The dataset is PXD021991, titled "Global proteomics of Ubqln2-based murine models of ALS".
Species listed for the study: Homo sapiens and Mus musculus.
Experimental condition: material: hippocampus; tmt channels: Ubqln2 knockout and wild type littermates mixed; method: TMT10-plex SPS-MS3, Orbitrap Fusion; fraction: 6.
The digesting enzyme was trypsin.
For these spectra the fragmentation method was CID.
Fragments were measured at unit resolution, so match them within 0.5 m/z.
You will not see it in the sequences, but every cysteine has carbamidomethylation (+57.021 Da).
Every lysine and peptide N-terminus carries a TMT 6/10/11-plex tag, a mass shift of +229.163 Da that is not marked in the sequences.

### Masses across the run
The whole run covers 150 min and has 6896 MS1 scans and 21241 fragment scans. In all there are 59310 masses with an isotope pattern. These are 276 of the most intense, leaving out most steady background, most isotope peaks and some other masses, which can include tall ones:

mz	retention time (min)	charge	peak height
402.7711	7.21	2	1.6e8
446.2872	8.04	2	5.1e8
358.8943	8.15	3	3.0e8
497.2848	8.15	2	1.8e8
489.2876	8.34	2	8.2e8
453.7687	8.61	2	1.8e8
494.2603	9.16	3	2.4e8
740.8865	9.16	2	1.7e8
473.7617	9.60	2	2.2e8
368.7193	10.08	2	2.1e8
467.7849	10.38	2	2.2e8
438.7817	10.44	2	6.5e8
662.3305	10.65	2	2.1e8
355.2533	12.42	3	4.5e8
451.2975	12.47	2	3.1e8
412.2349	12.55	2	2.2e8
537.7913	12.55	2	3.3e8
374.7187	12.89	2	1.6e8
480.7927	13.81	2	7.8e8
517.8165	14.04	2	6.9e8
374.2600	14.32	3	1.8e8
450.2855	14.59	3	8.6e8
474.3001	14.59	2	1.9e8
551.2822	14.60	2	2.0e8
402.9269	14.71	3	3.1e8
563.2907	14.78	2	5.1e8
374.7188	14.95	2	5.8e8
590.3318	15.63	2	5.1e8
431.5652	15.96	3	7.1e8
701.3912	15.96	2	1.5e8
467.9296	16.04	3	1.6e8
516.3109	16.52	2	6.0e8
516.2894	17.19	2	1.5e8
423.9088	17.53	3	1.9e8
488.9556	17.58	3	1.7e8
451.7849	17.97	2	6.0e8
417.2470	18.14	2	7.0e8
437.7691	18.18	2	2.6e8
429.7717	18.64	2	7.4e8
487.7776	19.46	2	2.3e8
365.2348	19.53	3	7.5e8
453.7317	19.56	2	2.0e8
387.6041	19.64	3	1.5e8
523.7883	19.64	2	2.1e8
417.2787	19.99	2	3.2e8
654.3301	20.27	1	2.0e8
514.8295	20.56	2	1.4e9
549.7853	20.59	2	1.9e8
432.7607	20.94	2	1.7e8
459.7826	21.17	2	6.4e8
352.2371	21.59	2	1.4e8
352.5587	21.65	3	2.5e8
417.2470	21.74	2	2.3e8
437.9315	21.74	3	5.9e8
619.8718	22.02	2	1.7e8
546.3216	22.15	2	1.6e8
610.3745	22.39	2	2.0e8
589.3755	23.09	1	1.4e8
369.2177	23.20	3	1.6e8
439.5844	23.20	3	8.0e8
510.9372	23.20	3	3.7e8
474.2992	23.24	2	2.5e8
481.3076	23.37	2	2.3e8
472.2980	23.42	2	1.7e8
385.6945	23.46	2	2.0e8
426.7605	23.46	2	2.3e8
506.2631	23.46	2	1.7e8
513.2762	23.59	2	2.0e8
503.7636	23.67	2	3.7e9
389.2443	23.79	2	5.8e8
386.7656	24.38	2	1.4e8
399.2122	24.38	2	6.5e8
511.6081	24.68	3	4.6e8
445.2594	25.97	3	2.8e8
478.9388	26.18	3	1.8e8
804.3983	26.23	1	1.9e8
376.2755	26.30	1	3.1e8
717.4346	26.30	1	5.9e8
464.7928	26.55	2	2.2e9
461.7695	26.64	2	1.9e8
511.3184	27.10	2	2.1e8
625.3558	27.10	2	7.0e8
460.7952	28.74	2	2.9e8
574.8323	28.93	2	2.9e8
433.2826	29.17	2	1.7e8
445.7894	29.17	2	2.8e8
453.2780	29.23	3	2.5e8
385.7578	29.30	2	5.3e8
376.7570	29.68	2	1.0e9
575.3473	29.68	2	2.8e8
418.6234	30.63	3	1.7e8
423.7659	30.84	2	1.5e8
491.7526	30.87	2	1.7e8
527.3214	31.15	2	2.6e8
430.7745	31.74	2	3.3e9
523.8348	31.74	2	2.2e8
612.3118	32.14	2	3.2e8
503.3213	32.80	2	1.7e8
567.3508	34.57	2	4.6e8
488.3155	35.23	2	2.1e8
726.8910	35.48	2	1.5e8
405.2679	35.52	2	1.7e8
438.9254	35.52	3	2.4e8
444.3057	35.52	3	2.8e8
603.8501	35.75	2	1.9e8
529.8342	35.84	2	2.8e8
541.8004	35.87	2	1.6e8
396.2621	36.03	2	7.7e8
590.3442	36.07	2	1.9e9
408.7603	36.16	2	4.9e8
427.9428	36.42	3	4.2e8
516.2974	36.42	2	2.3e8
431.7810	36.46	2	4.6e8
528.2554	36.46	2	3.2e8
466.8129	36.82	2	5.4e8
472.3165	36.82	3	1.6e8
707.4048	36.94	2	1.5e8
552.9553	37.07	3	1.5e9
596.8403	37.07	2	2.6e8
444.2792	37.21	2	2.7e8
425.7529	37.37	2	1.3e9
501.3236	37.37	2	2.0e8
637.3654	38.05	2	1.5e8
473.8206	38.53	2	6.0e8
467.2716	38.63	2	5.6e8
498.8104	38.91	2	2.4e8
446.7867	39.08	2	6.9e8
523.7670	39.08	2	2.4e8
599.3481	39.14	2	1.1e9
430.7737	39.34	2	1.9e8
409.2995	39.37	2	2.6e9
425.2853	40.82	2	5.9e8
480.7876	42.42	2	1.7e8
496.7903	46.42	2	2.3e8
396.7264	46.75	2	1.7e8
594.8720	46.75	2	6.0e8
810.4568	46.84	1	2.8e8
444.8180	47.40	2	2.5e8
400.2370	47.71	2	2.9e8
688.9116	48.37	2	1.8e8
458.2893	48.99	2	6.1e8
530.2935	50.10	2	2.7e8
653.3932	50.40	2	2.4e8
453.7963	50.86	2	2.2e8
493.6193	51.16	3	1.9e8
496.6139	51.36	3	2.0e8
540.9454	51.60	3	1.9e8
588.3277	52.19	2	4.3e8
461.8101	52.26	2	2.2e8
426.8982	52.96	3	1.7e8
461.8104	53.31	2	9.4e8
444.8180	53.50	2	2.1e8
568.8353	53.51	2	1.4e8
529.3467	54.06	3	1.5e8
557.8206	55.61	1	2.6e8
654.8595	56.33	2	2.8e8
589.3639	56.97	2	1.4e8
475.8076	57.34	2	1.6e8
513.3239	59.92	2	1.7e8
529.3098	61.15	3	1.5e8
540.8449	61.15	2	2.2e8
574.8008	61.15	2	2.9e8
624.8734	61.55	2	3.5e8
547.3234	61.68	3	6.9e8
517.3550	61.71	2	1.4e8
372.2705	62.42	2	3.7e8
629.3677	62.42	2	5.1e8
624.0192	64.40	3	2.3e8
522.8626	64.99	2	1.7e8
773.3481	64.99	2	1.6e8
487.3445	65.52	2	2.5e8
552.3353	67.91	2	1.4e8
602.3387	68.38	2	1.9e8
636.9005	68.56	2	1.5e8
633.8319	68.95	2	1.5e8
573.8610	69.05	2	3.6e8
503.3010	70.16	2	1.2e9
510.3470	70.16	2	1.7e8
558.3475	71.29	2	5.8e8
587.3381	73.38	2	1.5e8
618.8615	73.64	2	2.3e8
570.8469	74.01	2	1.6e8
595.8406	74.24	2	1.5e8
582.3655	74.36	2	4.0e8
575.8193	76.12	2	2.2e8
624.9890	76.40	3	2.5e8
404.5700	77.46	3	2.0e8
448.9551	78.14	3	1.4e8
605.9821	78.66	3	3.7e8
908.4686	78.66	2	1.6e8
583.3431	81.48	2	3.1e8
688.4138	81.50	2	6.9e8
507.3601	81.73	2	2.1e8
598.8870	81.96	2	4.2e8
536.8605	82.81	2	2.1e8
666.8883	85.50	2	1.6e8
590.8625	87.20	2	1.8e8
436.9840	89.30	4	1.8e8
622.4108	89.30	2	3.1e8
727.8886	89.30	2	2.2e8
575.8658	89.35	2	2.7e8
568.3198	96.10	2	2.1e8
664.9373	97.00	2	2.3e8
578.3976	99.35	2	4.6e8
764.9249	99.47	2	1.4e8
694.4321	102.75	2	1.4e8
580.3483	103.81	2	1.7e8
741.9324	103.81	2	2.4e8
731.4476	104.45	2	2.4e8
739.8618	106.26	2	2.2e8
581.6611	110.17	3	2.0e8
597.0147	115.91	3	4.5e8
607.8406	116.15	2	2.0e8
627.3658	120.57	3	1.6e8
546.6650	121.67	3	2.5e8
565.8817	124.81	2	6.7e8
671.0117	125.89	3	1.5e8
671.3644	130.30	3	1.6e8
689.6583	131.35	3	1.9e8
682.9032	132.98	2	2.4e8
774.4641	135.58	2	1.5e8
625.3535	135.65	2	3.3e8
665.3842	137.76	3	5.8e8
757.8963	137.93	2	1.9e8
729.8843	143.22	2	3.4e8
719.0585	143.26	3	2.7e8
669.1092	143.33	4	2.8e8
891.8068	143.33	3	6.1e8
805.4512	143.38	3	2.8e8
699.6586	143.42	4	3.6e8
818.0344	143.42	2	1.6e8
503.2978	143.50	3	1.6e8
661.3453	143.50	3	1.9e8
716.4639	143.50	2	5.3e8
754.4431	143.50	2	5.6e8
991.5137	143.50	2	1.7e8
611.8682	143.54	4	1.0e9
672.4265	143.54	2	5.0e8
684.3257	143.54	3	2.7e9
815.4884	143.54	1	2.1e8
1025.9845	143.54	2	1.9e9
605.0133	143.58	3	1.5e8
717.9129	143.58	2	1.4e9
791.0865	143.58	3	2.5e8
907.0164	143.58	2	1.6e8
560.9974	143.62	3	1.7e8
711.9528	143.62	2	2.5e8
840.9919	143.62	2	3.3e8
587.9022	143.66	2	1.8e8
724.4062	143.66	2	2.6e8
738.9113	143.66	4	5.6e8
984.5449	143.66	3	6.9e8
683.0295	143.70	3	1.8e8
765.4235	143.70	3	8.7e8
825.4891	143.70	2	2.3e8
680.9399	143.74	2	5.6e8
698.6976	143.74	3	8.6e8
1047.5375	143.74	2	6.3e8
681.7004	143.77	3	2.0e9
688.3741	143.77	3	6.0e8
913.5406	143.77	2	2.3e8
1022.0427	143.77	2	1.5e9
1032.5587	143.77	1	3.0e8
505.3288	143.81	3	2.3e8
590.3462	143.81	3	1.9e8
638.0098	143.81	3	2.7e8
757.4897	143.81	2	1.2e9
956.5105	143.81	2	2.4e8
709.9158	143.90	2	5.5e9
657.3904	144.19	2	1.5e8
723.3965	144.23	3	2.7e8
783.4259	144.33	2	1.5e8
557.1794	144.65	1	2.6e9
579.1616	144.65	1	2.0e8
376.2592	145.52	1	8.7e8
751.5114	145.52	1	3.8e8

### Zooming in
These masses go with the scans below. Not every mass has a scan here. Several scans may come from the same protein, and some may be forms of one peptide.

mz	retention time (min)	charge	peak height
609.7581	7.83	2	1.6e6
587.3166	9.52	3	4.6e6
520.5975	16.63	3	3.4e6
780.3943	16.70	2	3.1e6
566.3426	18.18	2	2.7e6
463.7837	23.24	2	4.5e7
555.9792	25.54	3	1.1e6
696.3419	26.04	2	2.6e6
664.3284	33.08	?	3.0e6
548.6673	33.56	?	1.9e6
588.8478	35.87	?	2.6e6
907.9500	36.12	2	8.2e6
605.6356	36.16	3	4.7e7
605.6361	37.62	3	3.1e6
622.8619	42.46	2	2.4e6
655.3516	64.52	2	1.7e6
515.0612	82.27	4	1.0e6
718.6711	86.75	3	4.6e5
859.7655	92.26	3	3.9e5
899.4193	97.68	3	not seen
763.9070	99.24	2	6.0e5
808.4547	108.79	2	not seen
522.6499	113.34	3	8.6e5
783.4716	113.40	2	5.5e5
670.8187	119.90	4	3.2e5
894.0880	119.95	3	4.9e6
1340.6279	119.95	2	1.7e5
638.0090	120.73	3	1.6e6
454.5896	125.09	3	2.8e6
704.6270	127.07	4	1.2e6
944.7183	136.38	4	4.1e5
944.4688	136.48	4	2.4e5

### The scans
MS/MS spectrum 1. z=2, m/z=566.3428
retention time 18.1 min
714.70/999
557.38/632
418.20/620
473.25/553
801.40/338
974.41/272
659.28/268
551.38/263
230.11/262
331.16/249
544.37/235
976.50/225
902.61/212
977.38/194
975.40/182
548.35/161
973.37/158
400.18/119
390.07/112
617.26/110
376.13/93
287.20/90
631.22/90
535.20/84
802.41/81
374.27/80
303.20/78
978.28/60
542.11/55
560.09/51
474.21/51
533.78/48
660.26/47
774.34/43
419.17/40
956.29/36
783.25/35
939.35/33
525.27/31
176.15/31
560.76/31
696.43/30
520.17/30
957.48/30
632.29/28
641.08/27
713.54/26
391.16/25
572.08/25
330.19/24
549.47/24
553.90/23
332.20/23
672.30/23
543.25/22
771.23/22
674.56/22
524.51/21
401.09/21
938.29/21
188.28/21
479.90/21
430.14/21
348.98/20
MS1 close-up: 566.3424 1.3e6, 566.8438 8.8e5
Match: TSPGSPK, confident
Source protein: 5'-AMP-activated protein kinase subunit gamma-2 (Prkag2, Q91WG5)
Ion assignments: 376.13 [y1 +K], 473.25 [y2 +P], 617.26 [y4 +GS], 801.40 [y6 +SP], 331.16 [b1 +T], 418.20 [b2 +S], 659.28 [b5 +PGS], 696.43 [y5-H2O], 400.18 [b2-H2O], 303.20 [a1], 390.07 [a2], 557.38 [parent-H2O^2+], 401.09 [b2-H2O M+1], 419.17 [b2 M+1], 474.21 [y2 M+1], 660.26 [b5 M+1], 802.41 [y6 M+1]

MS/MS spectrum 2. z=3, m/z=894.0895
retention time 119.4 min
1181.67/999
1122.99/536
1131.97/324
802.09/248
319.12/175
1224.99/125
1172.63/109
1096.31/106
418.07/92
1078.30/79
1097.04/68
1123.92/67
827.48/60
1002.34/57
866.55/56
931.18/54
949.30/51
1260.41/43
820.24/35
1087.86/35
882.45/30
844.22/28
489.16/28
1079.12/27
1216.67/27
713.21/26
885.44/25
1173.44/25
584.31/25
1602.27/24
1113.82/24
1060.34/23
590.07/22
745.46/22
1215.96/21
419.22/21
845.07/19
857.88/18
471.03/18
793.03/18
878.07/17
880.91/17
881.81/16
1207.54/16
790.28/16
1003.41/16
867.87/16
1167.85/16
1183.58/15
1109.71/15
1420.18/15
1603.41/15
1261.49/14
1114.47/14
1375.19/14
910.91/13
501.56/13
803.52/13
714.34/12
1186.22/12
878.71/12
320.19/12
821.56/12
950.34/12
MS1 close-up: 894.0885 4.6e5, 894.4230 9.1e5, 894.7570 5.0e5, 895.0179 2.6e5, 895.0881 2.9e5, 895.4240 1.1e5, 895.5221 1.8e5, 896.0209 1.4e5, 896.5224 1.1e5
Match: QILEMSAEEDNLEEDDTAVSGR, confident
Source protein: Protein bassoon (Bsn, O88737)
Ion assignments: 319.12 [y3 +SGR], 418.07 [y4 +V], 489.16 [y5 +A], 590.07 [y6 +T], 820.24 [y8 +DD], 949.30 [y9 +E], 1078.30 [y10 +E], 584.31 [b3 +QIL], 713.21 [b4 +E], 844.22 [b5 +M], 1002.34 [b7 +SA], 1260.41 [b9 +EE], 745.46 [b11^2+ +DN], 1131.97 [b18^2+], 1181.67 [b19^2+ +V], 1224.99 [b20^2+ +S], 1060.34 [y10-H2O], 1122.99 [b18-H2O^2+], 1172.63 [b19-H2O^2+], 1215.96 [b20-H2O^2+], 802.09 [b12^2+ or y8-H2O], 1096.31 [b17^2+ or y20-H2O^2+], 419.22 [y4 M+1], 714.34 [b4 M+1], 845.07 [b5 M+1], 950.34 [y9 M+1], 1003.41 [b7 M+1], 1079.12 [y10 M+1], 1261.49 [b9 M+1]

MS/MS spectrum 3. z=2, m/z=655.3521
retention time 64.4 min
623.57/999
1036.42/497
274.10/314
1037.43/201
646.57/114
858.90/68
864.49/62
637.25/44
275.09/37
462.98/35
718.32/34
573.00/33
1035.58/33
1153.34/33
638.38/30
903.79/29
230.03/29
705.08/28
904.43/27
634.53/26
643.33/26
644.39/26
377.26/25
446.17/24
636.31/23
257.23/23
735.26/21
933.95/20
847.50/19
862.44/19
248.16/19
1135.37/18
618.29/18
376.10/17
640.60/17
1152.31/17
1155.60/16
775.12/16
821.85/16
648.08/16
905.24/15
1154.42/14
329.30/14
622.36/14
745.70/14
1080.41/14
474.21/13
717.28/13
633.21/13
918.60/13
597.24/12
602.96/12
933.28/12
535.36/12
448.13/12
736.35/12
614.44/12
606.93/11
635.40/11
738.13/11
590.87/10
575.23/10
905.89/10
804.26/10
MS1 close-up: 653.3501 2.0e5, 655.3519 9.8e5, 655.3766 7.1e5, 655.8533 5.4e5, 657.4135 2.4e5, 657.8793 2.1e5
Match: FASTVQ[+0.9840]GDVR, confident
Source protein: Ketimine reductase mu-crystallin (Crym, O54983)
Ion assignments: 274.10 [y2 +VR], 446.17 [y4 +GD], 377.26 [b1 +F], 636.31 [b4 +AST], 735.26 [b5 +V], 864.49 [b6 +Q[+0.9840]], 1036.42 [b8 +GD], 257.23 [y2-NH3], 718.32 [b5-NH3], 904.43 [b7-NH3], 646.57 [parent-H2O^2+], 736.35 [b5 M+1], 905.24 [b7-NH3 M+1], 1037.43 [b8 M+1]

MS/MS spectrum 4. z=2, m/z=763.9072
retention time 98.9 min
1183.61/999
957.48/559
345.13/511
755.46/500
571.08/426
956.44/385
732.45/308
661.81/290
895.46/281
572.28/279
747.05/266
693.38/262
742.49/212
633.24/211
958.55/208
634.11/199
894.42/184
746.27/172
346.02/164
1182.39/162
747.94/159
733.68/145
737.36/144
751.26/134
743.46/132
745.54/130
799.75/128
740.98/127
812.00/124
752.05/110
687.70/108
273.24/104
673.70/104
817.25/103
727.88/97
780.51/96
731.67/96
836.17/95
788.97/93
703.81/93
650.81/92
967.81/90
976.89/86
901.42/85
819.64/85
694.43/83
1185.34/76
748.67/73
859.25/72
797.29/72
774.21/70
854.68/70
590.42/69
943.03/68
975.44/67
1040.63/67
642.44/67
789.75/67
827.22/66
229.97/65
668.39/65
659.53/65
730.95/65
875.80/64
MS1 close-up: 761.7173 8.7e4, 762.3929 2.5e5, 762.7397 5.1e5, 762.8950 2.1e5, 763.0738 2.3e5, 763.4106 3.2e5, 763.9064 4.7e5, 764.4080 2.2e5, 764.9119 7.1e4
Match: DPEPPEPLTFR, probable
Source protein: Protein bassoon (Bsn, O88737)
Ion assignments: 633.24 [y5], 859.25 [y7 +PE], 956.44 [y8 +P], 1182.39 [y10 +PE], 345.13 [b1 +D], 571.08 [b3 +PE], 668.39 [b4 +P], 894.42 [b6 +PE]

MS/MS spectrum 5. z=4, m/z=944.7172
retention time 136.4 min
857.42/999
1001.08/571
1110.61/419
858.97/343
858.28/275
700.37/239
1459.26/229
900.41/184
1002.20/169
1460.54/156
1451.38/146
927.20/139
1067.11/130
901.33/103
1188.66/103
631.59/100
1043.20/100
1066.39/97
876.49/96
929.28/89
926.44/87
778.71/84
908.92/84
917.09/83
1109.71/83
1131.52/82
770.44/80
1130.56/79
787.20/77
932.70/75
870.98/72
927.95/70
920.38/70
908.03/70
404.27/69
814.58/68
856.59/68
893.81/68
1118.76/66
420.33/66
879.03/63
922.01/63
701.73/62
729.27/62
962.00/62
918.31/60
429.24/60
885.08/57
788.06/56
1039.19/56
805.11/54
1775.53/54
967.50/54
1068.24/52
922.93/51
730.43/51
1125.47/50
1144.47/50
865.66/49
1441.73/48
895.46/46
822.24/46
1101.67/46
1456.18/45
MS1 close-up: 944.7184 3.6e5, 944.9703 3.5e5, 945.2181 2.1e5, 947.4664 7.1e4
Match: VLSQTVPSSGTNGVSMPADCTGPATSVSPENLTQR via the M+1 peak, likely; else VLSQTVPSSGTN[+0.9840]GVSMPADCTGPATSVSPENLTQR, unlikely; else VLSQ[+0.9840]TVPSSGTNGVSMPADCTGPATSVSPENLTQR, unlikely
The 1 Da shift has two readings: isotope or deamidation.
Source protein: Ran-binding protein 3 (Ranbp3, Q9CT10)
Ion assignments (top candidate): 404.27 [y3 +TQR], 631.59 [y5 +NL], 857.42 [y7 +PE], 1043.20 [y9 +VS], 1130.56 [y10 +S], 700.37 [y13^2+ +PAT], 917.09 [y17^2+], 1001.08 [y19^2+ +PA], 1066.39 [y20^2+ +M], 1109.71 [b20^2+], 1188.66 [b22^2+ +TG], 908.03 [y17-H2O^2+], 926.44 [y8-H2O or a7], 858.28 [y7 M+1]

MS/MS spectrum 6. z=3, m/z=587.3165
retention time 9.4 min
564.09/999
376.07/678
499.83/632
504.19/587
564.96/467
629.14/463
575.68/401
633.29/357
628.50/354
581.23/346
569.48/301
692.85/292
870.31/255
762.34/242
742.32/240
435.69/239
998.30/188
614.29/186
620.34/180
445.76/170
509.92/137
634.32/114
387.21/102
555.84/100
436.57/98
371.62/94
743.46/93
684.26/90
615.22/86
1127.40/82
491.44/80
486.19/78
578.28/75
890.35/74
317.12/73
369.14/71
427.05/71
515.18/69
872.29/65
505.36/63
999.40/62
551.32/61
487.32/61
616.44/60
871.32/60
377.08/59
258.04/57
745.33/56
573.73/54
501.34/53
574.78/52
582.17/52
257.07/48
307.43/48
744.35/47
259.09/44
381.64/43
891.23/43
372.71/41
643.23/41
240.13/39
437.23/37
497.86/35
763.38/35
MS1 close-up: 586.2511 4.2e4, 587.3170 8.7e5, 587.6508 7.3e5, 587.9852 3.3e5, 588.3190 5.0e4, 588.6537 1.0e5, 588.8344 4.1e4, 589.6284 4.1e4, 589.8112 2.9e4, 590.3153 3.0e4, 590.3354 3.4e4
Match: QQQQQQEEQK, confident
Source protein: GRB10-interacting GYF protein 1 (Gigyf1, Q99MR1)
Ion assignments: 376.07 [y1 +K], 504.19 [y2 +Q], 633.29 [y3 +E], 317.12 [y3^2+], 762.34 [y4 +E], 381.64 [y4^2+], 890.35 [y5 +Q], 445.76 [y5^2+], 509.92 [y6^2+ +Q], 573.73 [y7^2+ +Q], 614.29 [b3 +QQQ], 742.32 [b4 +Q], 371.62 [b4^2+], 870.31 [b5 +Q], 435.69 [b5^2+], 998.30 [b6 +Q], 499.83 [b6^2+], 1127.40 [b7 +E], 564.09 [b7^2+], 629.14 [b8^2+ +E], 745.33 [y4-NH3], 684.26 [b9-H2O^2+ or b9-NH3^2+], 692.85 [b9^2+ or y9-H2O^2+], 581.23 [parent-H2O^3+], 377.08 [y1 M+1], 505.36 [y2 M+1], 634.32 [y3 M+1], 743.46 [b4 M+1], 763.38 [y4 M+1], 871.32 [b5 M+1], 891.23 [y5 M+1], 999.40 [b6 M+1]

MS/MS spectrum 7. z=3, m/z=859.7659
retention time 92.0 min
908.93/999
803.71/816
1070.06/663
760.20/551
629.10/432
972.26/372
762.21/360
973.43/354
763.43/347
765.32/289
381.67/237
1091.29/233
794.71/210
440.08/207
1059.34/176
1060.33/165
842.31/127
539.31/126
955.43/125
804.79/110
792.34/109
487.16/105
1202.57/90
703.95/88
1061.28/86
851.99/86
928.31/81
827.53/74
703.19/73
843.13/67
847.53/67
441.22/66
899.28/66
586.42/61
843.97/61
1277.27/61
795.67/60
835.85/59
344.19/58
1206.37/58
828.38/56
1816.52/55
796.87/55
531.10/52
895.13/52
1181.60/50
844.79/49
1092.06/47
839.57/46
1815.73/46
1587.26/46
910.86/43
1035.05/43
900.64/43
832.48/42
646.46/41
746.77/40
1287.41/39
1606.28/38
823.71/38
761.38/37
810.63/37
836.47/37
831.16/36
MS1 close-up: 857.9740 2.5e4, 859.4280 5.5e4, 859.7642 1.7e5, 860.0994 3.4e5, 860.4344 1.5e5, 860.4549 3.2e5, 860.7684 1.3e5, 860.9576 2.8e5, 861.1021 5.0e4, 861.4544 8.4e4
Match: HDYVEDSSEGGLSPLPPQPPAR, probable
Source protein: Protein bassoon (Bsn, O88737)
Ion assignments: 440.08 [y4], 762.21 [y7 +PPQ], 381.67 [y7^2+], 972.26 [y9 +PL], 487.16 [y9^2+], 1059.34 [y10 +S], 703.19 [b11^2+], 760.20 [b12^2+ +L], 803.71 [b13^2+ +S], 851.99 [b14^2+ +P], 1202.57 [b21^2+], 955.43 [y9-NH3], 899.28 [b15-H2O^2+], 441.22 [y4 M+1]

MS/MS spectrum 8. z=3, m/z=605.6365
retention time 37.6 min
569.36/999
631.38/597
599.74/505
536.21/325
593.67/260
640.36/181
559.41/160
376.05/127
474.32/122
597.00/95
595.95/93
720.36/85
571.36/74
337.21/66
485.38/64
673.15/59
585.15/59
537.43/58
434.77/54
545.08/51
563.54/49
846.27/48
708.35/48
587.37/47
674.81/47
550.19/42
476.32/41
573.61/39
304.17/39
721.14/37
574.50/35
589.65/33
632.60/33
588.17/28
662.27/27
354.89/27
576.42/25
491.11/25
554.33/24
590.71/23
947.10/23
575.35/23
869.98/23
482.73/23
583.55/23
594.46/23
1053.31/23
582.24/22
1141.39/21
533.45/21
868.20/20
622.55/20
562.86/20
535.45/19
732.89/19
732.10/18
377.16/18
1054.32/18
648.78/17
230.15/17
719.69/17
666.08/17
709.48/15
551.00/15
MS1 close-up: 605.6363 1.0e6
Match: GPANYNTCTACK, confident
Source protein: Protein bassoon (Bsn, O88737)
Ion assignments: 376.05 [y1 +K], 536.21 [y2 +C], 708.35 [y4 +TA], 868.20 [y5 +C], 485.38 [y6^2+ +T], 569.36 [b4], 846.27 [b6 +YN], 474.32 [b7^2+ +T], 554.33 [b8^2+ +C], 640.36 [b10^2+ +TA], 720.36 [b11^2+ +C], 595.95 [b9-H2O^2+], 631.38 [b10-H2O^2+], 599.74 [parent-H2O^3+], 377.16 [y1 M+1], 709.48 [y4 M+1]

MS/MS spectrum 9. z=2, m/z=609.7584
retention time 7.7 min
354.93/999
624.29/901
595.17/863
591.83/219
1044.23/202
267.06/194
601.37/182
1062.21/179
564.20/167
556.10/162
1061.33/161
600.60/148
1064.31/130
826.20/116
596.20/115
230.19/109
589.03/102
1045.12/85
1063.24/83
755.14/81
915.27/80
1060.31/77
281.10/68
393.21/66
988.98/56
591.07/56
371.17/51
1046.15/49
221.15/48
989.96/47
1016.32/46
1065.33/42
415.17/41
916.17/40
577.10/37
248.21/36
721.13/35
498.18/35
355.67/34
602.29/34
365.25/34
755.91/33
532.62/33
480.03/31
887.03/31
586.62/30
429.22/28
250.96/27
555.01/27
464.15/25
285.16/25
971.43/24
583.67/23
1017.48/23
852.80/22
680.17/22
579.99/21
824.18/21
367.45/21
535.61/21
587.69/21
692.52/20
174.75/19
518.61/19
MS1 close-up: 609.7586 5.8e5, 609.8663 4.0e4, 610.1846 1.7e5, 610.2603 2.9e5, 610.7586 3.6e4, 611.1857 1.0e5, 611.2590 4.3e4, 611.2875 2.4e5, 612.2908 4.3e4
Match: YSDCCER, confident
Source protein: Potassium voltage-gated channel subfamily A member 4 (Kcna4, Q61423)
Ion assignments: 464.15 [y3 +CER], 624.29 [y4 +C], 826.20 [y6 +SD], 393.21 [b1 +Y], 595.17 [b3 +SD], 755.14 [b4 +C], 915.27 [b5 +C], 1044.23 [b6 +E], 721.13 [y5-H2O], 577.10 [b3-H2O], 365.25 [a1], 1016.32 [a6], 600.60 [parent-H2O^2+], 596.20 [b3 M+1], 916.17 [b5 M+1], 1045.12 [b6 M+1]

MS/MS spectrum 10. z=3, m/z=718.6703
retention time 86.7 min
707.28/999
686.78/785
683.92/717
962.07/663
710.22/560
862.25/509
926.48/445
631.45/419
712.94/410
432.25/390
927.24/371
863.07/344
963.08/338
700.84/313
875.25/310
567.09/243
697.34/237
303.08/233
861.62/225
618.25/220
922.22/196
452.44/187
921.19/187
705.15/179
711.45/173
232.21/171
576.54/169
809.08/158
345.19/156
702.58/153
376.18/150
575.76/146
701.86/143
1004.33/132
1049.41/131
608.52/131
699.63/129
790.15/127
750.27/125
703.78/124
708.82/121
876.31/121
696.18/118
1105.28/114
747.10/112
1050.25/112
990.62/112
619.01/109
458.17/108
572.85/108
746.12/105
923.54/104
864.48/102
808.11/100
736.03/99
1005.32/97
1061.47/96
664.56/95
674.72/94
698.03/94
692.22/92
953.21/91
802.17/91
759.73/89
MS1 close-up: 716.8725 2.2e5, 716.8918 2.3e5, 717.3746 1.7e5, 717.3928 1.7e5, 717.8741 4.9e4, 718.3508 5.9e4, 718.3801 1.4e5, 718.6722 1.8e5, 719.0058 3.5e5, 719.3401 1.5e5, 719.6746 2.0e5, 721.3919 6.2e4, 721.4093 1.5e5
Match: SASDMSLQTEEQWEAGR, confident
Source protein: Protein bassoon (Bsn, O88737)
Ion assignments: 232.21 [y2 +GR], 303.08 [y3 +A], 432.25 [y4 +E], 618.25 [y5 +W], 746.12 [y6 +Q], 875.25 [y7 +E], 1004.33 [y8 +E], 1105.28 [y9 +T], 808.11 [b6], 921.19 [b7 +L], 1049.41 [b8 +Q], 575.76 [b9^2+ +T], 862.25 [b13^2+], 926.48 [b14^2+ +E], 962.07 [b15^2+ +A], 990.62 [b16^2+ +G], 631.45 [b10-H2O^2+], 712.94 [parent-H2O^3+], 876.31 [y7 M+1], 1005.32 [y8 M+1]

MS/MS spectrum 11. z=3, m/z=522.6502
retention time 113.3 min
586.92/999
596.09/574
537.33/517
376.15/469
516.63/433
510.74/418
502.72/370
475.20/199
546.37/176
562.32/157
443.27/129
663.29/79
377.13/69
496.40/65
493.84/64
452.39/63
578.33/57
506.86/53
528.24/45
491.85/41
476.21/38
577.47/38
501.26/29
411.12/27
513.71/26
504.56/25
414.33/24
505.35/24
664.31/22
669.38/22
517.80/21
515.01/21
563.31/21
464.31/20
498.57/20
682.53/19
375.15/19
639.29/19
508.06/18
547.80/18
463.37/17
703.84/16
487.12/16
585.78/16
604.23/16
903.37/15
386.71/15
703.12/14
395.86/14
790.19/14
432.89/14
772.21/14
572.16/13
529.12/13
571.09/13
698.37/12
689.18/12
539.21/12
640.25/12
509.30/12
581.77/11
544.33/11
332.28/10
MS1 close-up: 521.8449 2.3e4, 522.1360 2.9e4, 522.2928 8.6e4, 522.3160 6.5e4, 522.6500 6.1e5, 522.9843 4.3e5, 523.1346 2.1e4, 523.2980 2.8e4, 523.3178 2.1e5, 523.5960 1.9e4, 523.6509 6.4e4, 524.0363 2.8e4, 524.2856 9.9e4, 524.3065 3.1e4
Match: AAMSVTLTSVK, confident
Source protein: Sorbin and SH3 domain-containing protein 2 (Sorbs2, Q3UTJ2)
Ion assignments: 376.15 [y1 +K], 475.20 [y2 +V], 562.32 [y3 +S], 663.29 [y4 +T], 452.39 [b7^2+], 502.72 [b8^2+ +T], 546.37 [b9^2+ +S], 596.09 [b10^2+ +V], 443.27 [b7-H2O^2+], 537.33 [b9-H2O^2+], 586.92 [b10-H2O^2+], 516.63 [parent-H2O^3+], 377.13 [y1 M+1], 476.21 [y2 M+1], 563.31 [y3 M+1], 664.31 [y4 M+1]

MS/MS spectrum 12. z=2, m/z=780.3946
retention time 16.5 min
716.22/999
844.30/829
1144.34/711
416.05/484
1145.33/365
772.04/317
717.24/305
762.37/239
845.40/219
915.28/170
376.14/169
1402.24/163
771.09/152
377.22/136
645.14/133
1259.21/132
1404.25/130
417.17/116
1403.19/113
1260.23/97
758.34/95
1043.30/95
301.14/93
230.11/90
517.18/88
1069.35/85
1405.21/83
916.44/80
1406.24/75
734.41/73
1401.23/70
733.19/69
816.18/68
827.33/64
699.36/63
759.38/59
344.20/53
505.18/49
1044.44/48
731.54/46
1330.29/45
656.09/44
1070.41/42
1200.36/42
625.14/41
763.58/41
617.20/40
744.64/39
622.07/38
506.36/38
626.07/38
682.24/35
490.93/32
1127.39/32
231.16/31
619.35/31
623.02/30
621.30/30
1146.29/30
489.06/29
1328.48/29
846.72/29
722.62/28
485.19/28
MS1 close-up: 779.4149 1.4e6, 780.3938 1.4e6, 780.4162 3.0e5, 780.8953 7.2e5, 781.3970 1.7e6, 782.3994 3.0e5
Match: ADTQAQPQMQGR, confident
Source protein: Protein bassoon (Bsn, O88737)
Ion assignments: 844.30 [y7], 915.28 [y8 +A], 1043.30 [y9 +Q], 1144.34 [y10 +T], 301.14 [b1 +A], 416.05 [b2 +D], 517.18 [b3 +T], 645.14 [b4 +Q], 1069.35 [b8], 1200.36 [b9 +M], 1328.48 [b10 +Q], 1127.39 [y10-NH3], 489.06 [a3], 617.20 [a4], 716.22 [y6 or b5], 771.09 [parent-H2O^2+], 772.04 [parent-NH3^2+], 417.17 [b2 M+1], 845.40 [y7 M+1], 916.44 [y8 M+1], 1044.44 [y9 M+1], 1070.41 [b8 M+1], 1145.33 [y10 M+1]

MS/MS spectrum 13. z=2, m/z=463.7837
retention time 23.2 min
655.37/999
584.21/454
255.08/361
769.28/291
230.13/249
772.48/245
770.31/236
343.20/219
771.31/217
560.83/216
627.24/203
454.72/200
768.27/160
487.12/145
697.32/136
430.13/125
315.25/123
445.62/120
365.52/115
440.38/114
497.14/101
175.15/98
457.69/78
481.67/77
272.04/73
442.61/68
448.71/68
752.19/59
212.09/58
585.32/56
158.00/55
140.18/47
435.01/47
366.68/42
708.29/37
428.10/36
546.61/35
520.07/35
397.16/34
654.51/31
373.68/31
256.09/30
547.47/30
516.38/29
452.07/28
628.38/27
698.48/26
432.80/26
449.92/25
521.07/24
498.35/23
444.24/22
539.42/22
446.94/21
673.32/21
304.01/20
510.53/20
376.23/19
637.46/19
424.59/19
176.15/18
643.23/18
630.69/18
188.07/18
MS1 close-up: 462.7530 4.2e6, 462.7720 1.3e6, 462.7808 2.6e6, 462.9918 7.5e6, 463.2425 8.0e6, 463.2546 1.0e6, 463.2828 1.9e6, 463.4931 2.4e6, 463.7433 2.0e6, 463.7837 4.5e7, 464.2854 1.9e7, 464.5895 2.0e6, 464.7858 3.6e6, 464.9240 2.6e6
Match: LSGPAPR, probable
Source protein: Dystrophia myotonica WD repeat-containing protein (Dmwd, Q08274)
Ion assignments: 175.15 [y1 +R], 272.04 [y2 +P], 440.38 [y4 +PA], 497.14 [y5 +G], 584.21 [y6 +S], 430.13 [b2 +LS], 487.12 [b3 +G], 655.37 [b5 +PA], 158.00 [y1-NH3], 255.08 [y2-NH3], 315.25 [a1], 343.20 [b1 or y3], 454.72 [parent-H2O^2+], 585.32 [y6 M+1]

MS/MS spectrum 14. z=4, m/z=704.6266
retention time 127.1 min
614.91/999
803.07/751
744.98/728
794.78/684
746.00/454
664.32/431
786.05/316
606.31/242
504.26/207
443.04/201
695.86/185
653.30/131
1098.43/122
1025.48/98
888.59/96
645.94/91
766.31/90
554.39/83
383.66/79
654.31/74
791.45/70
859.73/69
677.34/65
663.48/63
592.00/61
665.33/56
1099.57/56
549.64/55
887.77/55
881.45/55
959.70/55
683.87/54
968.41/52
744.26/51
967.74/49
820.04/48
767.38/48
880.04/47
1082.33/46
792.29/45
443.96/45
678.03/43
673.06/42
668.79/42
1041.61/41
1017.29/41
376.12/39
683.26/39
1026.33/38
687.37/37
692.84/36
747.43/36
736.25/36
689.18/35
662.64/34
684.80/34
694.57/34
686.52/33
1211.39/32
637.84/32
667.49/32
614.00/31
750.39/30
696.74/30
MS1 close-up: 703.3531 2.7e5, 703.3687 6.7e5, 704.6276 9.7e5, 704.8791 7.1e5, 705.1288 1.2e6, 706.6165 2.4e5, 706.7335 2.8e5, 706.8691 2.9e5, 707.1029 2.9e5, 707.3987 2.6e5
Match: PGAVVIDCGINYVPDDTKPNGR, confident
Source protein: C-1-tetrahydrofolate synthase, cytoplasmic (Mthfd1, Q922D8)
Ion assignments: 443.04 [y4], 614.91 [y9^2+], 664.32 [y10^2+ +V], 803.07 [y12^2+ +NY], 645.94 [y15^3+ +CGI], 1025.48 [y16^2+ +D], 554.39 [b4], 653.30 [b5 +V], 766.31 [b6 +I], 881.45 [b7 +D], 1041.61 [b8 +C], 1098.43 [b9 +G], 606.31 [b10^2+ +I], 744.98 [b12^2+ +NY], 794.78 [b13^2+ +V], 443.96 [y4 M+1], 767.38 [b6 M+1], 1099.57 [b9 M+1]

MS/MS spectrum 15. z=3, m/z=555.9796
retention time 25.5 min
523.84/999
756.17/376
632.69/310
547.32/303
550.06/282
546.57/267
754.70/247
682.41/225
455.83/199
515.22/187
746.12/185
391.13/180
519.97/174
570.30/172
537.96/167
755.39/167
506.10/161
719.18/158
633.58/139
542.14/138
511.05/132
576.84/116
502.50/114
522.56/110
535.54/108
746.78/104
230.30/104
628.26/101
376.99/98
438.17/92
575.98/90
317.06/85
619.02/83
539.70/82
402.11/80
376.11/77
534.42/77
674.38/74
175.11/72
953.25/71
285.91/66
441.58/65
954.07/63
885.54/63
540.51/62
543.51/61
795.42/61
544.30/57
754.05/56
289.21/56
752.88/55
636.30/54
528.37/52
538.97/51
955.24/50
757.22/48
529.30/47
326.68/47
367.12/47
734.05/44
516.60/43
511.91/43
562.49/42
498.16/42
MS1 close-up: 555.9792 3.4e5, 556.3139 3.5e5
Match: HREEEQLLVQR, confident
Source protein: Protein bassoon (Bsn, O88737)
Ion assignments: 175.11 [y1 +R], 402.11 [y3 +VQ], 515.22 [y4 +L], 628.26 [y5 +L], 756.17 [y6 +Q], 885.54 [y7 +E], 367.12 [b1 +H], 326.68 [b3^2+ +RE], 391.13 [b4^2+ +E], 455.83 [b5^2+ +E], 519.97 [b6^2+ +Q], 632.69 [b8^2+ +LL], 682.41 [b9^2+ +V], 746.78 [b10^2+ +Q], 550.06 [parent-H2O^3+], 757.22 [y6 M+1]

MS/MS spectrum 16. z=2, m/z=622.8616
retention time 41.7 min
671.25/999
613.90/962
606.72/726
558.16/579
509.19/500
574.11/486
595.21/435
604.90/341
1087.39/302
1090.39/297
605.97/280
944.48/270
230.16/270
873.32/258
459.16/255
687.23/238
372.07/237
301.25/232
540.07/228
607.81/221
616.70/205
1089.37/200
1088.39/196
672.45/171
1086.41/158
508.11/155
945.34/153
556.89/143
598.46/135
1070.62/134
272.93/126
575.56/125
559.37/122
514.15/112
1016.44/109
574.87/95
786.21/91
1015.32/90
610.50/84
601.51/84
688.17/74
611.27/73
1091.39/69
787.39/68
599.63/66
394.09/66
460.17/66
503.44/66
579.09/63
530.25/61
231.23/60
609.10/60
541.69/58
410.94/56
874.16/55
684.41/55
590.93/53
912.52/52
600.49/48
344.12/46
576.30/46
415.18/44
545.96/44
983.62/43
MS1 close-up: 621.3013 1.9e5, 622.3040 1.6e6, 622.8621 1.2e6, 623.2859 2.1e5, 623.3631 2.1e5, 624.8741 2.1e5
Match: AASVIPGSASR, confident
Source protein: Calcium/calmodulin-dependent protein kinase kinase 1 (Camkk1, Q8VBY2)
Ion assignments: 574.11 [y6], 687.23 [y7 +I], 786.21 [y8 +V], 873.32 [y9 +S], 944.48 [y10 +A], 372.07 [b2 +AA], 459.16 [b3 +S], 558.16 [b4 +V], 671.25 [b5 +I], 912.52 [b8 +PGS], 272.93 [a1], 344.12 [a2], 530.25 [a4], 613.90 [parent-H2O^2+], 672.45 [b5 M+1], 688.17 [y7 M+1], 874.16 [y9 M+1], 945.34 [y10 M+1]

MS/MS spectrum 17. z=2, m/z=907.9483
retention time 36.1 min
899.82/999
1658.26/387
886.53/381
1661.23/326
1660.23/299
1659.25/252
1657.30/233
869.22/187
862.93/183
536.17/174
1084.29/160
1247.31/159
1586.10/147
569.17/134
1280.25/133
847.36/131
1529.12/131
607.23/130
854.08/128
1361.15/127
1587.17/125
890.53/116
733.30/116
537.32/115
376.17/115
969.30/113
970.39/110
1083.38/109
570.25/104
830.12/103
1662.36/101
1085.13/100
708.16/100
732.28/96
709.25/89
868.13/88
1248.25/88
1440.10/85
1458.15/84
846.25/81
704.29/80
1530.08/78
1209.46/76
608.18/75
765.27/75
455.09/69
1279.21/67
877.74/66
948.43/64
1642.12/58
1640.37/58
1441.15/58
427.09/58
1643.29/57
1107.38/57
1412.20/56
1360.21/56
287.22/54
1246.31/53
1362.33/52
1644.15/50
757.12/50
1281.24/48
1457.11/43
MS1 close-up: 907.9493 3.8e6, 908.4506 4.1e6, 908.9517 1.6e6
The same neutral mass as scan 8, in a different charge state, but 2 min earlier. Recurring here: that scan's b4, b6, y1, y2 and y4.
Match: GPANYNTCTACK, confident
Source protein: Protein bassoon (Bsn, O88737)
Ion assignments: 376.17 [y1 +K], 536.17 [y2 +C], 607.23 [y3 +A], 708.16 [y4 +T], 969.30 [y6 +TC], 1083.38 [y7 +N], 765.27 [y11^2+], 287.22 [b1 +G], 455.09 [b3 +PA], 569.17 [b4 +N], 732.28 [b5 +Y], 846.25 [b6 +N], 1107.38 [b8 +TC], 427.09 [a3], 704.29 [a5], 899.82 [parent-NH3^2+]

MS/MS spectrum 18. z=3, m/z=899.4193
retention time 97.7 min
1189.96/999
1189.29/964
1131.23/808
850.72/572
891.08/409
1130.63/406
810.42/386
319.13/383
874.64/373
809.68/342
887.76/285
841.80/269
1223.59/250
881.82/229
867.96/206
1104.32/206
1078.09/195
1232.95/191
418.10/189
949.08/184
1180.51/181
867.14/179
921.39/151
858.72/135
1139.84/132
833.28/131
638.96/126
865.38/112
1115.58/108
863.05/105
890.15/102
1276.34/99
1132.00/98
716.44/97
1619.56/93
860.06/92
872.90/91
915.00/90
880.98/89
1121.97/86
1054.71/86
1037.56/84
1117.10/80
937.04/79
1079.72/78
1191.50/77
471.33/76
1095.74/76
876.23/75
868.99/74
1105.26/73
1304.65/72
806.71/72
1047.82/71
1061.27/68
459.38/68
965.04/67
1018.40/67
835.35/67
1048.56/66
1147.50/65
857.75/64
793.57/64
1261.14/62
Compared with scan 2, the neutral mass is about 15.99 Da heavier. Shared peaks include that scan's y3, y4, y9 and y10. Shifted by that mass, divided by the ion's charge: scan 2's b5 to 860.06, b7 to 1018.40, b9 to 1276.34, b18^2+ to 1139.84, b19^2+ to 1189.96.
Match: QILEM[+15.9949]SAEEDNLEEDDTAVSGR, probable
Source protein: Protein bassoon (Bsn, O88737)
Ion assignments: 319.13 [y3 +SGR], 418.10 [y4 +V], 949.08 [y9], 1078.09 [y10 +E], 1191.50 [y11 +L], 860.06 [b5], 1018.40 [b7 +SA], 1147.50 [b8 +E], 1276.34 [b9 +E], 809.68 [b12^2+ +DNL], 874.64 [b13^2+ +E], 1139.84 [b18^2+], 1189.96 [b19^2+ +V], 1232.95 [b20^2+ +S], 1061.27 [y10-NH3], 1047.82 [y19-H2O^2+], 865.38 [b13-H2O^2+], 1131.23 [b18-H2O^2+], 1180.51 [b19-H2O^2+], 1104.32 [b17^2+ or y20-H2O^2+]

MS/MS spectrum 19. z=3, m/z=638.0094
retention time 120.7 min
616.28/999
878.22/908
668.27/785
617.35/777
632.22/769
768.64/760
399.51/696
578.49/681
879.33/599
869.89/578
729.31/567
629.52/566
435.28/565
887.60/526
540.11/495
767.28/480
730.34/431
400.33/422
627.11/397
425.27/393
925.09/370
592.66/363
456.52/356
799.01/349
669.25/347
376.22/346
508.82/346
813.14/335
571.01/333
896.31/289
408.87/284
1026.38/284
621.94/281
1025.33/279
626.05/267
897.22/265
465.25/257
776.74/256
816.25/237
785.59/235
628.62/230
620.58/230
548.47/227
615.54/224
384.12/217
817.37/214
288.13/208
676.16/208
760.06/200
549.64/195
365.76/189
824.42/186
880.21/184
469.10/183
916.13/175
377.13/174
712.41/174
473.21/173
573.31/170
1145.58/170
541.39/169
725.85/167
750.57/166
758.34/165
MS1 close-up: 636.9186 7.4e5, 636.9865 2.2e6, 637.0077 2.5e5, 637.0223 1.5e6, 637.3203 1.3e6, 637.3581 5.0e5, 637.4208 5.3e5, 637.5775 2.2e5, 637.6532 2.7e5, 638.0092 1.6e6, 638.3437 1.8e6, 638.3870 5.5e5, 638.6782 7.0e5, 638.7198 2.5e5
Match: APAFLSAEEVQDHLR, confident
Source protein: Ketimine reductase mu-crystallin (Crym, O54983)
Ion assignments: 288.13 [y2 +LR], 425.27 [y3 +H], 540.11 [y4 +D], 668.27 [y5 +Q], 767.28 [y6 +V], 384.12 [y6^2+], 896.31 [y7 +E], 1025.33 [y8 +E], 592.66 [y10^2+ +SA], 758.34 [y13^2+ +AFL], 469.10 [b3 +APA], 616.28 [b4 +F], 729.31 [b5 +L], 816.25 [b6 +S], 887.60 [b7 +A], 508.82 [b8^2+ +E], 1145.58 [b9 +E], 573.31 [b9^2+], 813.14 [b13^2+], 869.89 [b14^2+ +L], 435.28 [b7-H2O^2+], 632.22 [parent-H2O^3+], 669.25 [y5 M+1]

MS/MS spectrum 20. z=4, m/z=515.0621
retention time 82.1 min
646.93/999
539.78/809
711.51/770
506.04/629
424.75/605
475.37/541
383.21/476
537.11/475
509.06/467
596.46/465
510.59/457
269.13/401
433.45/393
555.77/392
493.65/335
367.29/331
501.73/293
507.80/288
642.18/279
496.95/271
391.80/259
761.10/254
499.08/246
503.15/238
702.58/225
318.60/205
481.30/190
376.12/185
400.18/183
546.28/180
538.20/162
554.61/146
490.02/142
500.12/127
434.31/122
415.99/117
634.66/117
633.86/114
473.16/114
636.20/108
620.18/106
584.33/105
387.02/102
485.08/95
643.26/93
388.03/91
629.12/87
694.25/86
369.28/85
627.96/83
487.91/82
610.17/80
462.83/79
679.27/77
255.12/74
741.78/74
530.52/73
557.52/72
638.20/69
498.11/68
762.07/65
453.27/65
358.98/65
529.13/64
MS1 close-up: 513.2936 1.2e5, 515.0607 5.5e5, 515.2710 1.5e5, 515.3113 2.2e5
Match: GIHVETLETDKK, confident
Source protein: Poly(A)-specific ribonuclease PARN (Parn, Q8VDG3)
Ion assignments: 376.12 [y1 +K], 367.29 [y2^2+ +K], 596.46 [y6^2+], 646.93 [y7^2+ +T], 711.51 [y8^2+ +E], 761.10 [y9^2+ +V], 400.18 [b2 +GI], 269.13 [b3^2+ +H], 383.21 [b5^2+ +VE], 424.75 [y3^2+ or b6-H2O^2+], 510.59 [parent-H2O^4+]

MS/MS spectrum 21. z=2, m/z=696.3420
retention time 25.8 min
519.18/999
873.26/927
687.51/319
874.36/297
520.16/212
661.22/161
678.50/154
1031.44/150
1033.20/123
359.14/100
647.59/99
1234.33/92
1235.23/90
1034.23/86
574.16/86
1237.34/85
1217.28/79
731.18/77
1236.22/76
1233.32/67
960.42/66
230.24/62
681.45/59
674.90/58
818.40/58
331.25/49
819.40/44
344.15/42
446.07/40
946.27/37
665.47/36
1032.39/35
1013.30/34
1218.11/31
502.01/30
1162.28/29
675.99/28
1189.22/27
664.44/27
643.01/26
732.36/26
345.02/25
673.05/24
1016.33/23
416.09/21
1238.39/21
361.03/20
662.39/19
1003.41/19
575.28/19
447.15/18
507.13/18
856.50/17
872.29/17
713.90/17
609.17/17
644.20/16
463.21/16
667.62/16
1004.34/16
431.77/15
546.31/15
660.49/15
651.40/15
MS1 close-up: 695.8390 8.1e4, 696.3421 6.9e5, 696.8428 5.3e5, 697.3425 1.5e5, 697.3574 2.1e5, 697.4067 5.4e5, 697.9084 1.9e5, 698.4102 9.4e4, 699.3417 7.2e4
Match: ESQSPDSAWR, confident
Source protein: Sorbin and SH3 domain-containing protein 2 (Sorbs2, Q3UTJ2)
Ion assignments: 361.03 [y2 +WR], 519.18 [y4 +SA], 731.18 [y6 +PD], 818.40 [y7 +S], 946.27 [y8 +Q], 1033.20 [y9 +S], 359.14 [b1 +E], 446.07 [b2 +S], 574.16 [b3 +Q], 661.22 [b4 +S], 873.26 [b6 +PD], 960.42 [b7 +S], 1031.44 [b8 +A], 1217.28 [b9 +W], 344.15 [y2-NH3], 502.01 [y4-NH3], 1016.33 [y9-NH3], 1013.30 [b8-H2O], 331.25 [a1], 687.51 [parent-H2O^2+], 520.16 [y4 M+1], 575.28 [b3 M+1], 662.39 [b4 M+1], 732.36 [y6 M+1], 874.36 [b6 M+1], 1032.39 [b8 M+1], 1034.23 [y9 M+1], 1218.11 [b9 M+1]

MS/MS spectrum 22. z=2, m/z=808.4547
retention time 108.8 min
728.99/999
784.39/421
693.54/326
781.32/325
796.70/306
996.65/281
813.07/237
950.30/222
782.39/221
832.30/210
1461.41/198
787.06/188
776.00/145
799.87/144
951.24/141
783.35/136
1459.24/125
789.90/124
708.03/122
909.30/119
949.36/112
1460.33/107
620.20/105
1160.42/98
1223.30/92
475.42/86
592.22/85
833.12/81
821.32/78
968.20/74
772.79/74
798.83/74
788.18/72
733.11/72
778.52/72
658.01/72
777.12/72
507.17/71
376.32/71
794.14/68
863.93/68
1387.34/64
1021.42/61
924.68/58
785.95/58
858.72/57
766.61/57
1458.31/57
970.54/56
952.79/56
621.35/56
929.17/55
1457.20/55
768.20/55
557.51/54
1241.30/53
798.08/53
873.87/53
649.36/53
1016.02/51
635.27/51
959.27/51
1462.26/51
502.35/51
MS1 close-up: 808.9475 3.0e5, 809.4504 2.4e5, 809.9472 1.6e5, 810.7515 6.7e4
Match: YNLPN[+0.9840]QVTPLAR, confident
Source protein: Protein bassoon (Bsn, O88737)
Ion assignments: 784.39 [y7], 996.65 [y9 +PN[+0.9840]], 1223.30 [y11 +NL], 507.17 [b2 +YN], 620.20 [b3 +L], 832.30 [b5 +PN[+0.9840]], 1160.42 [b8 +QVT], 592.22 [a3], 621.35 [b3 M+1], 833.12 [b5 M+1]

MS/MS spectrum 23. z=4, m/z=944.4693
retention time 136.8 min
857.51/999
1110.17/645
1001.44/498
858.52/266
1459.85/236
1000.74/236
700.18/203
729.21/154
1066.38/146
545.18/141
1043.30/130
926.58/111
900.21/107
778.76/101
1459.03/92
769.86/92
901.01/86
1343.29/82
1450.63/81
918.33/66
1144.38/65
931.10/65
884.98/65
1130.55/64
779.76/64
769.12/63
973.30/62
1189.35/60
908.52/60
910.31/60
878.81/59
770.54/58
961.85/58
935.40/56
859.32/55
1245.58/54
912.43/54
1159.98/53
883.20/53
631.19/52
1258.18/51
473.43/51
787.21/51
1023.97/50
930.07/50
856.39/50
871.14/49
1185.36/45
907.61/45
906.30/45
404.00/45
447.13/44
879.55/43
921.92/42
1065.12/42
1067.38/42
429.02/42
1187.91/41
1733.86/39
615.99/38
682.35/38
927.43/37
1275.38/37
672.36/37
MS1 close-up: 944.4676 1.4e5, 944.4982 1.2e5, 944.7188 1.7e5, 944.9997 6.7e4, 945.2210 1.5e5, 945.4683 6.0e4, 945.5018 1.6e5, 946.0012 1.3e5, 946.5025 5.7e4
Match: VLSQTVPSSGTNGVSMPADCTGPATSVSPENLTQR, confident
Source protein: Ran-binding protein 3 (Ranbp3, Q9CT10)
Ion assignments: 631.19 [y5], 1043.30 [y9], 1130.55 [y10 +S], 1001.44 [y19^2+], 1066.38 [y20^2+ +M], 1110.17 [y21^2+ +S], 729.21 [y14^2+ or b13^2+], 857.51 [y7 or b6], 926.58 [a7 or y8-H2O], 1450.63 [y29-H2O^2+ or b28-H2O^2+], 1459.85 [y29^2+ or b28^2+]

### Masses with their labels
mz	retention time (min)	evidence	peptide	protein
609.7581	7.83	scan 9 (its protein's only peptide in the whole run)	YSDCCER	Kcna4 (rests on one peptide)
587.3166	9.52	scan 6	QQQQQQEEQK	Gigyf1
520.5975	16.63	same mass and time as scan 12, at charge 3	ADTQAQPQMQGR	Bsn
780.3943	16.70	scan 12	ADTQAQPQMQGR	Bsn
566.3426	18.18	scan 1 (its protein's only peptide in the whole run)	TSPGSPK	Prkag2 (rests on one peptide)
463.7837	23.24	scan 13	LSGPAPR	Dmwd
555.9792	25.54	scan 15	HREEEQLLVQR	Bsn
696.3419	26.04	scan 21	ESQSPDSAWR	Sorbs2
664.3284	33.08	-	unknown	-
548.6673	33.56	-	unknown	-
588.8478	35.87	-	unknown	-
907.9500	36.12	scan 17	GPANYNTCTACK	Bsn
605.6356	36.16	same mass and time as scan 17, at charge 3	GPANYNTCTACK	Bsn
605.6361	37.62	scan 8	GPANYNTCTACK	Bsn
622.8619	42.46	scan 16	AASVIPGSASR	Camkk1
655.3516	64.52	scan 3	FASTVQ[+0.9840]GDVR	Crym
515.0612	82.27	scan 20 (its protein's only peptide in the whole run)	GIHVETLETDKK	Parn (rests on one peptide)
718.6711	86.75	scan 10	SASDMSLQTEEQWEAGR	Bsn
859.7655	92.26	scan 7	HDYVEDSSEGGLSPLPPQPPAR	Bsn
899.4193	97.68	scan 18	QILEM[+15.9949]SAEEDNLEEDDTAVSGR	Bsn
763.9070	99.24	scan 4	DPEPPEPLTFR	Bsn
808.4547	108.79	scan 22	YNLPN[+0.9840]QVTPLAR	Bsn
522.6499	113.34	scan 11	AAMSVTLTSVK	Sorbs2
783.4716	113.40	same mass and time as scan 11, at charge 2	AAMSVTLTSVK	Sorbs2
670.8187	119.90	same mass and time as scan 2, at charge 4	QILEMSAEEDNLEEDDTAVSGR	Bsn
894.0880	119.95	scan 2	QILEMSAEEDNLEEDDTAVSGR	Bsn
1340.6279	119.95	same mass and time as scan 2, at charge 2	QILEMSAEEDNLEEDDTAVSGR	Bsn
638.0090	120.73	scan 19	APAFLSAEEVQDHLR	Crym
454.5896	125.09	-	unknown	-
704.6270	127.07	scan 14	PGAVVIDCGINYVPDDTKPNGR	Mthfd1
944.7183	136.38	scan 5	VLSQTVPSSGTNGVSMPADCTGPATSVSPENLTQR via the M+1 peak (uncertain)	Ranbp3
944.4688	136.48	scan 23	VLSQTVPSSGTNGVSMPADCTGPATSVSPENLTQR	Ranbp3

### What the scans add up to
- Scans 2, 4, 7, 8, 10, 12, 15, 17, 18 and 22: 8 peptides of Protein bassoon (Bsn, O88737). These scans cover residues 477-488, 827-848, 860-881, 1807-1818, 1951-1961, 2412-2422, 2542-2558 and 3748-3759 of its 3942 residues.
- Scans 3 and 19: 2 peptides of Ketimine reductase mu-crystallin (Crym, O54983). These scans cover residues 4-18 and 176-185 of its 313 residues.
- Scans 11 and 21: 2 peptides of Sorbin and SH3 domain-containing protein 2 (Sorbs2, Q3UTJ2). These scans cover residues 13-23 and 37-46 of its 1180 residues.